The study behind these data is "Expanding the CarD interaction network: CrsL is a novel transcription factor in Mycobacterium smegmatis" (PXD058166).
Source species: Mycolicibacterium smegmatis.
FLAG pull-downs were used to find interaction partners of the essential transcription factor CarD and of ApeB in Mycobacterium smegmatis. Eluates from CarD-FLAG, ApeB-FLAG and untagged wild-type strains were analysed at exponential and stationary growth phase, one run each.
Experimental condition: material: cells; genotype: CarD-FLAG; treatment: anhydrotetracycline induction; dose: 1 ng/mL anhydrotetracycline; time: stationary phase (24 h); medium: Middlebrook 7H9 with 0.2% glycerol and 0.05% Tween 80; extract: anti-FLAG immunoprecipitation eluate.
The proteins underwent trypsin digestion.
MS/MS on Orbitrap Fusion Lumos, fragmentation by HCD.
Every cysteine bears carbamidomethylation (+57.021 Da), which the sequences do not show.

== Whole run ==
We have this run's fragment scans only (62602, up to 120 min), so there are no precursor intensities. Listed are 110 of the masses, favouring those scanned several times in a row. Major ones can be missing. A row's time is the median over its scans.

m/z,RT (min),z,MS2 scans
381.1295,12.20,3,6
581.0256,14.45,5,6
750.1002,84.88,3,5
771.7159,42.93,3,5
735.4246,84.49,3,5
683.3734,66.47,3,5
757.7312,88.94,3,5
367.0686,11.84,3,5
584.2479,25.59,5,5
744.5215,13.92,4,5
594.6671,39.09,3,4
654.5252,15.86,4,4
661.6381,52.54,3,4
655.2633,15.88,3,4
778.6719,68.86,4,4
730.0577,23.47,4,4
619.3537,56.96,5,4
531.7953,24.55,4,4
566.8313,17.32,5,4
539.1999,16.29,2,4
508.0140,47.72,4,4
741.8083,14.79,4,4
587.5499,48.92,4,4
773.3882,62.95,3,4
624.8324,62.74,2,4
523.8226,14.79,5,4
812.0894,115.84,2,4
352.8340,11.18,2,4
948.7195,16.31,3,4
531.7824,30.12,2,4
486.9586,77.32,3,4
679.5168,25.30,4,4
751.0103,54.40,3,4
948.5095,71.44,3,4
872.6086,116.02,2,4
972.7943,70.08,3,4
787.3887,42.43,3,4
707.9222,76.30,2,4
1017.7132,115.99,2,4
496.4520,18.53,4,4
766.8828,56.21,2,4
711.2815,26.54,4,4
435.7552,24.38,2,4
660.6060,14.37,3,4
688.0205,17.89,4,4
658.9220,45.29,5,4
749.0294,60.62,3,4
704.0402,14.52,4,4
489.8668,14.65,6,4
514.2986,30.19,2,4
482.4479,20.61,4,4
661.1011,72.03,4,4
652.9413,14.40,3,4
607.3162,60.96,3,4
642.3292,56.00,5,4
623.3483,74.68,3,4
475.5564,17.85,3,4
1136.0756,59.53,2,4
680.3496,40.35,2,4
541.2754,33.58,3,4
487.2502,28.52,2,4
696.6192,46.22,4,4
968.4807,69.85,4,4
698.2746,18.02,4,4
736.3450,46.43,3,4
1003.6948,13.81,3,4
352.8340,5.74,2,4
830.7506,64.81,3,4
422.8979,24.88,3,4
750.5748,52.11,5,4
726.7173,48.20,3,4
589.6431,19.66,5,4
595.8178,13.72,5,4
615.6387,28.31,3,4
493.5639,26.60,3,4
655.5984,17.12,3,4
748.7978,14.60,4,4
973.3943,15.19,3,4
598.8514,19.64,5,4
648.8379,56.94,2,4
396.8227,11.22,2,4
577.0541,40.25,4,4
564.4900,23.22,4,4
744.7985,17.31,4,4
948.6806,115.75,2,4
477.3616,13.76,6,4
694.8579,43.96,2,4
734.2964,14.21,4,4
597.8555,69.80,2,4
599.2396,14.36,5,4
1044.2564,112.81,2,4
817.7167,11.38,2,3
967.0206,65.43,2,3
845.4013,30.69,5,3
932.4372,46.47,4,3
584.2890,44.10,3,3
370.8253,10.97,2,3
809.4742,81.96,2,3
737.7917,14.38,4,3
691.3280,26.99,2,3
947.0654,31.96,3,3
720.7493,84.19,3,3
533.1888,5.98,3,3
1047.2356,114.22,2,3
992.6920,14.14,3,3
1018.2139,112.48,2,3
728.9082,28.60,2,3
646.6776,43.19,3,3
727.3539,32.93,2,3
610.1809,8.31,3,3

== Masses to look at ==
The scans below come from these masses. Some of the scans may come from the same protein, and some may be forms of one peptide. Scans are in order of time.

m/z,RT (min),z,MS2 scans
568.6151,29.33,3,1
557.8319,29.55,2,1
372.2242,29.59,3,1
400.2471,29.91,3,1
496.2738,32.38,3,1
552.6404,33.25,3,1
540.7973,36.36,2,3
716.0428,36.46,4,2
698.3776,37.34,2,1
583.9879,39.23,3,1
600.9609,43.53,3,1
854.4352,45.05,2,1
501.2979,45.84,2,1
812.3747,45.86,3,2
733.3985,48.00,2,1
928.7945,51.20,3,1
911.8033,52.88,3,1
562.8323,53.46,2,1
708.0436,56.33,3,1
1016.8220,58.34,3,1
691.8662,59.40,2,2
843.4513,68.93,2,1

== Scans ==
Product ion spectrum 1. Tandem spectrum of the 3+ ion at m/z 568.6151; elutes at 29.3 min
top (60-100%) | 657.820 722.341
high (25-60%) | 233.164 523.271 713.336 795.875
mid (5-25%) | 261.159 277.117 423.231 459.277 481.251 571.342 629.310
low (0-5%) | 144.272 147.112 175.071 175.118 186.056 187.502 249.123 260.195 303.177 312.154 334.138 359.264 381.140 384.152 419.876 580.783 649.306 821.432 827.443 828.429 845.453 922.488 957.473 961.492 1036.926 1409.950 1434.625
Top candidate: IFEGPDAEGLTDRQR
Certainty: 99%
Peaks accounted for:
- 175.118: y1+
- 233.164: a2+
- 249.123: int FE-CO
- 261.159: b2+
- 277.117: int FE
- 303.177: y2+
- 334.138: int FEG
- 423.231: y7++
- 459.277: y3+
- 523.271: y9++
- 580.783: y10++
- 629.310: y11++
- 649.306: y12-NH3++
- 657.820: y12++
- 713.336: y13-H2O++
- 722.341: y13++
- 795.875: y14++
- 827.443: y7-H2O+
- 828.429: y7-NH3+
- 845.453: y7+
- 957.473: y8-NH3+

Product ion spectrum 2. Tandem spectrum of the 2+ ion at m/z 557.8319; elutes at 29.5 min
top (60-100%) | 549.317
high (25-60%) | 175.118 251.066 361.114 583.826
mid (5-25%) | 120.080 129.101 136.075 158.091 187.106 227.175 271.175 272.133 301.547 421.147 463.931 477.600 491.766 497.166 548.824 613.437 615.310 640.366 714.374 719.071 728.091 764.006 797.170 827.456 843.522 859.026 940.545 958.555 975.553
Top candidate: RDTELVILR
Certainty: 99%
Peaks accounted for:
- 158.091: y1-NH3+
- 175.118: y1+
- 227.175: int IL
- 271.175: y2-NH3+
- 272.133: b2+
- 548.824: p-H2O++
- 549.317: p-NH3++
- 613.437: y5+
- 615.310: b5+
- 714.374: b6+
- 827.456: b7+
- 843.522: y7+
- 940.545: b8+
- 958.555: y8+

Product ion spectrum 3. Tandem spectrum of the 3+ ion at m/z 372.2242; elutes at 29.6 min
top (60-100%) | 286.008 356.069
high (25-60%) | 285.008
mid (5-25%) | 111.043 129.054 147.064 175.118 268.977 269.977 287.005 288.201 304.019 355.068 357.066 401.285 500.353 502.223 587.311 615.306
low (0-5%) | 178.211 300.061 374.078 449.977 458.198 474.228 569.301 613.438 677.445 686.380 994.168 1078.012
Same neutral mass as scan 2, at another charge and at about the same time. Shared peaks include scan 2's b5+, y1+ and y5+.
Top candidate: RDTELVILR
Certainty: 99%
Peaks accounted for:
- 175.118: y1+
- 288.201: y2+
- 401.285: y3+
- 474.228: a4+
- 500.353: y4+
- 502.223: b4+
- 587.311: a5+
- 613.438: y5+
- 615.306: b5+

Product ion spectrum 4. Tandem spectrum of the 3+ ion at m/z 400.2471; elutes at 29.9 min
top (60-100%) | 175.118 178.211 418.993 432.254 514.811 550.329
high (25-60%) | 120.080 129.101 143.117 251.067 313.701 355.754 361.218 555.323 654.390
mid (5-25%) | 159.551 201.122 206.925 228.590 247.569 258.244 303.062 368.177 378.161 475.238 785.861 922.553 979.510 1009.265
Top candidate: VAVREVLASVR
Certainty: 99%
Peaks accounted for:
- 143.117: a2+
- 175.118: y1+
- 313.701: y6-H2O++
- 361.218: y3+
- 432.254: y4+
- 514.811: y9++
- 550.329: y10++
- 555.323: b5+
- 654.390: b6+

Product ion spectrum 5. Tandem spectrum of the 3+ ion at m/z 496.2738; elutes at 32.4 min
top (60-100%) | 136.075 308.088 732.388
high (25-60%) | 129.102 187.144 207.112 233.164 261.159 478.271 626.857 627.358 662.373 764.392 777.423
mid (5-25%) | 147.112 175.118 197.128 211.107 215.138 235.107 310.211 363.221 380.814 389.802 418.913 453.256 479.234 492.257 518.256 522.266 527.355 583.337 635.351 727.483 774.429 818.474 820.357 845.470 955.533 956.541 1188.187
Top candidate: YASPLHYQPLVAK
Certainty: 99%
Peaks accounted for:
- 129.102: y1-H2O+
- 136.075: Imm-Y
- 147.112: y1+
- 207.112: a2+
- 235.107: b2+
- 310.211: int PLV
- 478.271: y8++
- 527.355: y5+
- 583.337: y10++
- 626.857: y11++
- 627.358: y11++ iso1
- 662.373: y12++
- 818.474: y7+
- 955.533: y8+
- 956.541: y8+ iso1

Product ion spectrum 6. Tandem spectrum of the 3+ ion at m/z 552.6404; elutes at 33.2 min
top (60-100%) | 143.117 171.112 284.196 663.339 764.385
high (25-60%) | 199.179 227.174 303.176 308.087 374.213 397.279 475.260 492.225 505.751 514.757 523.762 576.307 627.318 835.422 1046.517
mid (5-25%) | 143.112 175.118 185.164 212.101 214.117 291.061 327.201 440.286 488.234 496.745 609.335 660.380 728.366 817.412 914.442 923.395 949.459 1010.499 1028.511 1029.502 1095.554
Top candidate: AVLIVNPNATSTTAAGR
Certainty: 99%
Peaks accounted for:
- 143.117: a2+
- 171.112: b2+
- 175.118: y1+
- 199.179: int LI-CO
- 212.101: int NP
- 214.117: int VN
- 227.174: int LI
- 284.196: b3+
- 303.176: y3+
- 327.201: int IVN
- 374.213: y4+
- 397.279: b4+
- 440.286: int LIVN
- 475.260: y5+
- 514.757: y11-H2O++
- 523.762: y11++
- 576.307: y6+
- 663.339: y7+
- 764.385: y8+
- 817.412: y9-H2O+
- 835.422: y9+
- 949.459: y10+
- 1028.511: y11-H2O+
- 1046.517: y11+

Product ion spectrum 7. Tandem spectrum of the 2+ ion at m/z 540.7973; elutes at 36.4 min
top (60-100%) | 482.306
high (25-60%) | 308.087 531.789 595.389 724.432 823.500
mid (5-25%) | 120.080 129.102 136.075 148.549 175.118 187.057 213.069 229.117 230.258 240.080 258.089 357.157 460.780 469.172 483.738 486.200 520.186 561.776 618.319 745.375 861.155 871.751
Top candidate: unidentified

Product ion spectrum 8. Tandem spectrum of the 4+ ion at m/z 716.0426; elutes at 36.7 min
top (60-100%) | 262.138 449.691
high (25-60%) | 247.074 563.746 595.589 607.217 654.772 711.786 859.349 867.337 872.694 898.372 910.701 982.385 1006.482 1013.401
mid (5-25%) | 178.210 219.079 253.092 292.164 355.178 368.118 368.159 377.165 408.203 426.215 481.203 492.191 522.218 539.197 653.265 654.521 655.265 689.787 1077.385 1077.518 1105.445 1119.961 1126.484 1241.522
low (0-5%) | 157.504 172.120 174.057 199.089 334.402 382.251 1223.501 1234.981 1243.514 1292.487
Top candidate: no peptide assigned

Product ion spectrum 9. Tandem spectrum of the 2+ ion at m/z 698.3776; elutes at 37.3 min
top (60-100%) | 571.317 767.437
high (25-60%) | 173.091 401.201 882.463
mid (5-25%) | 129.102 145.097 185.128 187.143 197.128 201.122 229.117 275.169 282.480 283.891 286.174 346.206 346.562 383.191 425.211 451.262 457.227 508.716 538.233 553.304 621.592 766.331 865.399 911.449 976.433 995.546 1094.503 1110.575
Top candidate: TALDIDPVPGAAQK
Certainty: 99%
Peaks accounted for:
- 129.102: y1-H2O+
- 145.097: a2+
- 173.091: b2+
- 185.128: int AL
- 197.128: int PV
- 201.122: int LD-CO
- 229.117: int LD
- 275.169: y2+
- 286.174: b3+
- 346.206: y3+
- 383.191: b4-H2O+
- 401.201: b4+
- 425.211: int PGAAQ
- 457.227: int LDID
- 571.317: y6+
- 767.437: y8+
- 882.463: y9+
- 995.546: y10+
- 1110.575: y11+

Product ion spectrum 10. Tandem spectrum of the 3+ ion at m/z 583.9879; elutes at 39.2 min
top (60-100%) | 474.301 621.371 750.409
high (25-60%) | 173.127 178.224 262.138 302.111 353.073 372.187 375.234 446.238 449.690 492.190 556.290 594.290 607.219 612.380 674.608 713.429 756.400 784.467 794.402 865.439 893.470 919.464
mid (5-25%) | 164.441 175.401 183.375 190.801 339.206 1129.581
Top candidate: QRTLITATDEFVVTR
Certainty: 99%
Peaks accounted for:
- 375.234: y3+
- 474.301: y4+
- 556.290: b10-H2O++
- 612.380: b5+
- 621.371: y5+
- 713.429: b6+
- 750.409: y6+
- 784.467: b7+
- 865.439: y7+
- 1129.581: b10+

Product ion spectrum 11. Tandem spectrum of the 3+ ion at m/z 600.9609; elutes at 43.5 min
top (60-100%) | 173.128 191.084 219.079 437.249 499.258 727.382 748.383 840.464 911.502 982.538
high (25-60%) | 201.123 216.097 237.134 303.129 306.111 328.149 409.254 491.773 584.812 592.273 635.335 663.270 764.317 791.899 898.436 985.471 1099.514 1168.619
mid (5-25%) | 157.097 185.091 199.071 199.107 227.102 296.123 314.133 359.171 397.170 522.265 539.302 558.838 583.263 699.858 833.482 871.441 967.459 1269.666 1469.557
Top candidate: SMSPETWAALSTHLNR
Certainty: 99%
Peaks accounted for:
- 157.097: int SP-CO
- 173.128: int LS-CO
- 185.091: int SP
- 191.084: a2+
- 199.107: int PE-CO
- 201.123: int LS
- 219.079: b2+
- 227.102: int PE
- 296.123: int SPE-H2O
- 306.111: b3+
- 314.133: int SPE
- 328.149: int PET
- 359.171: int TWA
- 491.773: y9++
- 499.258: y13+++
- 539.302: y4+
- 584.812: y10++
- 635.335: y11++
- 699.858: y12++
- 727.382: y6+
- 748.383: y13++
- 791.899: y14++
- 840.464: y7+
- 911.502: y8+
- 982.538: y9+
- 1168.619: y10+
- 1269.666: y11+

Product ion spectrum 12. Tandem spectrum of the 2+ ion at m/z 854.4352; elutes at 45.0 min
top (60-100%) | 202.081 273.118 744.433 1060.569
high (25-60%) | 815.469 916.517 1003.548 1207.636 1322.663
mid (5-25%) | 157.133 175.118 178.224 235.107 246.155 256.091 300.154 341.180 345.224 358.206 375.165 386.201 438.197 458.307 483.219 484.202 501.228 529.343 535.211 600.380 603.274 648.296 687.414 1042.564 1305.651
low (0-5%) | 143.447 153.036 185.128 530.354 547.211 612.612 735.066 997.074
Top candidate: SNALDFGSTAGSAALVAR
Certainty: 99%
Peaks accounted for:
- 157.133: int AL-CO
- 175.118: y1+
- 185.128: int AL
- 202.081: b2+
- 246.155: y2+
- 256.091: b3-NH3+
- 273.118: b3+
- 300.154: int ALD
- 345.224: y3+
- 358.206: a4+
- 386.201: b4+
- 458.307: y4+
- 483.219: b5-H2O+
- 484.202: b5-NH3+
- 501.228: b5+
- 529.343: y5+
- 600.380: y6+
- 648.296: b6+
- 687.414: y7+
- 744.433: y8+
- 815.469: y9+
- 916.517: y10+
- 1003.548: y11+
- 1042.564: y12-H2O+
- 1060.569: y12+
- 1207.636: y13+
- 1322.663: y14+

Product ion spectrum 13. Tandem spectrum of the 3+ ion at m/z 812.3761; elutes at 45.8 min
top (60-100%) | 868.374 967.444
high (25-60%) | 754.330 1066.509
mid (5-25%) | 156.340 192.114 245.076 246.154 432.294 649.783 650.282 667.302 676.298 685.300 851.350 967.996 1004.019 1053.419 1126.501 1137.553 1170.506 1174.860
Top candidate: EDFSAAHPDTVQAVVNSYEEAR
Certainty: 90%
Peaks accounted for:
- 245.076: b2+
- 246.154: y2+
- 649.783: b12++
- 650.282: y5-NH3+
- 667.302: y5+
- 676.298: b13-H2O++
- 685.300: b13++
- 754.330: y6+
- 851.350: y7-NH3+
- 868.374: y7+
- 967.444: y8+
- 1053.419: b10-H2O+
- 1066.509: y9+
- 1137.553: y10+
- 1170.506: b11+

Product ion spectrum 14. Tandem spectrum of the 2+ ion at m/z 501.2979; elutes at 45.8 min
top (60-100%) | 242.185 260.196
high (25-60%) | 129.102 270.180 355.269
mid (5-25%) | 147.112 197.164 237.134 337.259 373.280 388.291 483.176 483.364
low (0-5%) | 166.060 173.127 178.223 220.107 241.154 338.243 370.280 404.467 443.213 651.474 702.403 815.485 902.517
Top candidate: VSIDDVLIK
Certainty: 99%
Peaks accounted for:
- 129.102: y1-H2O+
- 147.112: y1+
- 242.185: y2-H2O+
- 260.196: y2+
- 355.269: y3-H2O+
- 373.280: y3+
- 443.213: int IDDV
- 702.403: y6+
- 815.485: y7+
- 902.517: y8+

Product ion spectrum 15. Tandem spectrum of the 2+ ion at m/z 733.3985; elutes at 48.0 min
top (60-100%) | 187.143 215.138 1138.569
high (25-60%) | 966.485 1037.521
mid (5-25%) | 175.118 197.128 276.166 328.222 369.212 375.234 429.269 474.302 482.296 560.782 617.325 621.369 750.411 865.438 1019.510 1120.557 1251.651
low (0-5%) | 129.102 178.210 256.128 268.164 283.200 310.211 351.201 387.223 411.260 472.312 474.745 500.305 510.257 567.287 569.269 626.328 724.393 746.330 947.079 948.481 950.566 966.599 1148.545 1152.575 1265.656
Relative to scan 10, the neutral mass is about 284.16 Da lighter. Recurring here: that scan's y3+, y4+, y5+, y6+ and y7+. Shifted by that mass: that scan's b5+ to 328.222 (b3+ here), b6+ to 429.269 (b4+ here), b7+ to 500.305 (b5+ here).
Top candidate: TLITATDEFVVTR
Certainty: 99%
Peaks accounted for:
- 175.118: y1+
- 187.143: a2+
- 197.128: b2-H2O+
- 215.138: b2+
- 276.166: y2+
- 310.211: b3-H2O+
- 328.222: b3+
- 375.234: y3+
- 387.223: int ITAT
- 411.260: b4-H2O+
- 429.269: b4+
- 472.312: a5+
- 474.302: y4+
- 474.745: y8-H2O++
- 482.296: b5-H2O+
- 500.305: b5+
- 510.257: y9-H2O++
- 560.782: y10-H2O++
- 617.325: y11-H2O++
- 621.369: y5+
- 626.328: y11++
- 724.393: p-H2O++
- 750.411: y6+
- 865.438: y7+
- 948.481: y8-H2O+
- 966.485: y8+
- 1019.510: y9-H2O+
- 1037.521: y9+
- 1120.557: y10-H2O+
- 1138.569: y10+
- 1251.651: y11+

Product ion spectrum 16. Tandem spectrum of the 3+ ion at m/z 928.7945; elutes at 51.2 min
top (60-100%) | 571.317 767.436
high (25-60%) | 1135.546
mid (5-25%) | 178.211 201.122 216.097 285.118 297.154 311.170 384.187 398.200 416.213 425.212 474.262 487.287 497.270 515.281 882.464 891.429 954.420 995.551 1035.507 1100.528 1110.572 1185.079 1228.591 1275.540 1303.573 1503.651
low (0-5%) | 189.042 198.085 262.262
Relative to scan 9, the neutral mass is about 1388.62 Da heavier. Recurring here: scan 9's y6+, y8+, y9+, y10+ and y11+.
Top candidate: ISQSVAEEEMERTALDIDPVPGAAQK
Certainty: 90%
Peaks accounted for:
- 198.085: int SQ-H2O
- 201.122: b2+
- 216.097: int SQ
- 297.154: int PGAA
- 311.170: b3-H2O+
- 398.200: b4-H2O+
- 416.213: b4+
- 425.212: int PGAAQ
- 474.262: y5+
- 487.287: a5+
- 497.270: b5-H2O+
- 515.281: b5+
- 571.317: y6+
- 767.436: y8+
- 882.464: y9+
- 995.551: y10+
- 1035.507: y19++
- 1110.572: y11+
- 1135.546: y21++
- 1185.079: y22++
- 1228.591: y23++

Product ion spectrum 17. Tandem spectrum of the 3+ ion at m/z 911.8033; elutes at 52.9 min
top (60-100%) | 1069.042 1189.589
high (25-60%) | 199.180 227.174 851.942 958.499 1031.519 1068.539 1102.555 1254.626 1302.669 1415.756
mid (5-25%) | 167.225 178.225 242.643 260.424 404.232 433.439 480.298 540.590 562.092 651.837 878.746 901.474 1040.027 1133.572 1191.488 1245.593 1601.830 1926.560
Top candidate: LLENQGYNVTWILSAGSNKANEGVR
Certainty: 90%
Peaks accounted for:
- 199.180: a2+
- 227.174: b2+
- 651.837: y13++
- 851.942: y16++
- 901.474: y17++
- 958.499: y18++
- 1031.519: b9+
- 1040.027: y19++
- 1068.539: y20++
- 1069.042: y20++ iso1
- 1102.555: y11+
- 1189.589: y12+
- 1245.593: y23-NH3++
- 1302.669: y13+
- 1415.756: y14+
- 1601.830: y15+

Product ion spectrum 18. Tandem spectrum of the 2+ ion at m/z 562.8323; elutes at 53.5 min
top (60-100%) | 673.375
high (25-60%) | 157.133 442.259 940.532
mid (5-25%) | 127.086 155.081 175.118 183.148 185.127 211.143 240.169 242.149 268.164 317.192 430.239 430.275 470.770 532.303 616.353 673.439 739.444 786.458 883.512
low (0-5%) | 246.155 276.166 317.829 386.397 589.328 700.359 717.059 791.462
Top candidate: ALGPIGWIAAR
Certainty: 99%
Peaks accounted for:
- 127.086: int GP-CO
- 155.081: int GP
- 157.133: a2+
- 175.118: y1+
- 183.148: int PI-CO
- 185.127: b2+
- 211.143: int PI
- 242.149: b3+
- 246.155: y2+
- 268.164: int LGP
- 317.192: y3+
- 430.275: y4+
- 442.259: y8++
- 470.770: y9++
- 616.353: y5+
- 673.375: y6+
- 786.458: y7+
- 883.512: y8+
- 940.532: y9+

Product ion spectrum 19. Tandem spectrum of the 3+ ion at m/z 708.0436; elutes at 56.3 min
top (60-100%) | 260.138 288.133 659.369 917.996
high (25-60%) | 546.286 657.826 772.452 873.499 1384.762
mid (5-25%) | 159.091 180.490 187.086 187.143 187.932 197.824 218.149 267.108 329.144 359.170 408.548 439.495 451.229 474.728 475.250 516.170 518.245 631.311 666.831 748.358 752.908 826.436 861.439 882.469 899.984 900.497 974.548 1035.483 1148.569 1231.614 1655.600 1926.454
Top candidate: TWALEHPAELTTLLAQEAK
Certainty: 99%
Peaks accounted for:
- 159.091: Imm-W
- 218.149: y2+
- 260.138: a2+
- 267.108: int EH
- 288.133: b2+
- 329.144: int AQE
- 359.170: b3+
- 451.229: int ALEH
- 475.250: y4+
- 518.245: b9++
- 546.286: y5+
- 659.369: y6+
- 666.831: b12-H2O++
- 752.908: y14-NH3++
- 772.452: y7+
- 873.499: y8+
- 882.469: y16++
- 917.996: y17++
- 974.548: y9+
- 1035.483: b9+
- 1148.569: b10+
- 1231.614: b11-H2O+
- 1384.762: y13+

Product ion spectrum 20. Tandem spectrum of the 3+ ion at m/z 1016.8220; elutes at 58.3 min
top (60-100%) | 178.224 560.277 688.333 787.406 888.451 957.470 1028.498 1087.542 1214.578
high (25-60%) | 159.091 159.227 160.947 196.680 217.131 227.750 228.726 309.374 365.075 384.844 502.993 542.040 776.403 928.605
Top candidate: TALERGDVDAWSGLDPFMAQTVQEQGAR
Certainty: 90%
Peaks accounted for:
- 159.091: Imm-W
- 560.277: y5+
- 688.333: y6+
- 787.406: y7+
- 888.451: y8+
- 957.470: b9+
- 1028.498: b10+
- 1087.542: y10+
- 1214.578: b11+

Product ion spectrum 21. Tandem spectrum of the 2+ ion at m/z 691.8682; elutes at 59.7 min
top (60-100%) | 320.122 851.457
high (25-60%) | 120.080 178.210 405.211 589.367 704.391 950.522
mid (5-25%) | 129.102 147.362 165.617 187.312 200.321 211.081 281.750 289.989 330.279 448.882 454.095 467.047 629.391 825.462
Top candidate: FGDLVFDTVITR
Certainty: 90%
Peaks accounted for:
- 120.080: Imm-F
- 320.122: b3+
- 589.367: y5+
- 704.391: y6+
- 851.457: y7+
- 950.522: y8+

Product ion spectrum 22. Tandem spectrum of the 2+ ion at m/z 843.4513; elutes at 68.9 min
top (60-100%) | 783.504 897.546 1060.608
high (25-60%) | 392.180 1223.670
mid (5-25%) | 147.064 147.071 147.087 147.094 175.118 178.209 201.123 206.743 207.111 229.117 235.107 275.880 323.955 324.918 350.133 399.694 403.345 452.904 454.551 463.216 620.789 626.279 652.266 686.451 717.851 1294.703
Top candidate: LDYAYYNPLSLVVR
Certainty: 99%
Peaks accounted for:
- 175.118: y1+
- 201.123: a2+
- 207.111: int YA-CO
- 229.117: b2+
- 235.107: int YA
- 350.133: int DYA
- 392.180: b3+
- 463.216: b4+
- 626.279: b5+
- 686.451: y6+
- 783.504: y7+
- 897.546: y8+
- 1060.608: y9+
- 1223.670: y10+
- 1294.703: y11+

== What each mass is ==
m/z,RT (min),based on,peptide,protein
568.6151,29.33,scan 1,IFEGPDAEGLTDRQR,Carboxymuconolactone decarboxylase (I7G4D8)
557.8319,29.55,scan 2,RDTELVILR,Carboxymuconolactone decarboxylase (I7G4D8)
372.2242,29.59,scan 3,RDTELVILR,Carboxymuconolactone decarboxylase (I7G4D8)
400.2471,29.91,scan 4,VAVREVLASVR,Diacylglycerol kinase catalytic region (I7G5B6)
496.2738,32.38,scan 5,YASPLHYQPLVAK,AB hydrolase-1 domain-containing protein (A0QQ49)
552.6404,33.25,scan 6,AVLIVNPNATSTTAAGR,Diacylglycerol kinase catalytic region (I7G5B6)
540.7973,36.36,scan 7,unknown,-
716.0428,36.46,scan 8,unknown,-
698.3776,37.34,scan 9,TALDIDPVPGAAQK,Putative aliphatic sulfonates-binding protein (I7G200)
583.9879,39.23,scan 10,QRTLITATDEFVVTR,Carboxymuconolactone decarboxylase (I7G4D8)
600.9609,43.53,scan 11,SMSPETWAALSTHLNR,Carboxymuconolactone decarboxylase (I7G4D8)
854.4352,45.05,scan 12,SNALDFGSTAGSAALVAR,Putative aliphatic sulfonates-binding protein (I7G200)
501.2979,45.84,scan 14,VSIDDVLIK,ATPase involved in chromosome partitioning (Soj family) (I7FF66)
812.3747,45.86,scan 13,EDFSAAHPDTVQAVVNSYEEAR,Putative aliphatic sulfonates-binding protein (I7G200)
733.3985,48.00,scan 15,TLITATDEFVVTR,Carboxymuconolactone decarboxylase (I7G4D8)
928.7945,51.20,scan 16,ISQSVAEEEMERTALDIDPVPGAAQK,Putative aliphatic sulfonates-binding protein (I7G200)
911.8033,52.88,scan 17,LLENQGYNVTWILSAGSNKANEGVR,Putative aliphatic sulfonates-binding protein (I7G200)
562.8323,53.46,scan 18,ALGPIGWIAAR,Carboxymuconolactone decarboxylase (I7G4D8)
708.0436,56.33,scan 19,TWALEHPAELTTLLAQEAK,Putative aliphatic sulfonates-binding protein (I7G200)
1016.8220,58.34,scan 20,TALERGDVDAWSGLDPFMAQTVQEQGAR,Putative aliphatic sulfonates-binding protein (I7G200)
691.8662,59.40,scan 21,FGDLVFDTVITR,ATPase involved in chromosome partitioning (Soj family) (I7FF66)
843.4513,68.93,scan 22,LDYAYYNPLSLVVR,Putative aliphatic sulfonates-binding protein (I7G200)

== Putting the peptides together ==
- Scans 1, 2, 3, 10, 11, 15 and 18: 6 peptides of Carboxymuconolactone decarboxylase (MSMEI_0884, I7G4D8). These scans cover residues 20-30, 73-81 and 112-155 of its 186 residues.
- Scans 4 and 6: 2 peptides of Diacylglycerol kinase catalytic region (MSMEI_1879, I7G5B6). These scans cover residues 3-19 and 178-188 of its 320 residues.
- Scans 9, 12, 13, 16, 17, 19, 20 and 22: 8 peptides of Putative aliphatic sulfonates-binding protein (MSMEI_0535, I7G200). These scans cover residues 36-49, 53-95, 172-199 and 217-283 of its 322 residues.
- Scans 14 and 21: 2 peptides of ATPase involved in chromosome partitioning (Soj family) (MSMEI_3653, I7FF66). These scans cover residues 116-124 and 252-263 of its 303 residues.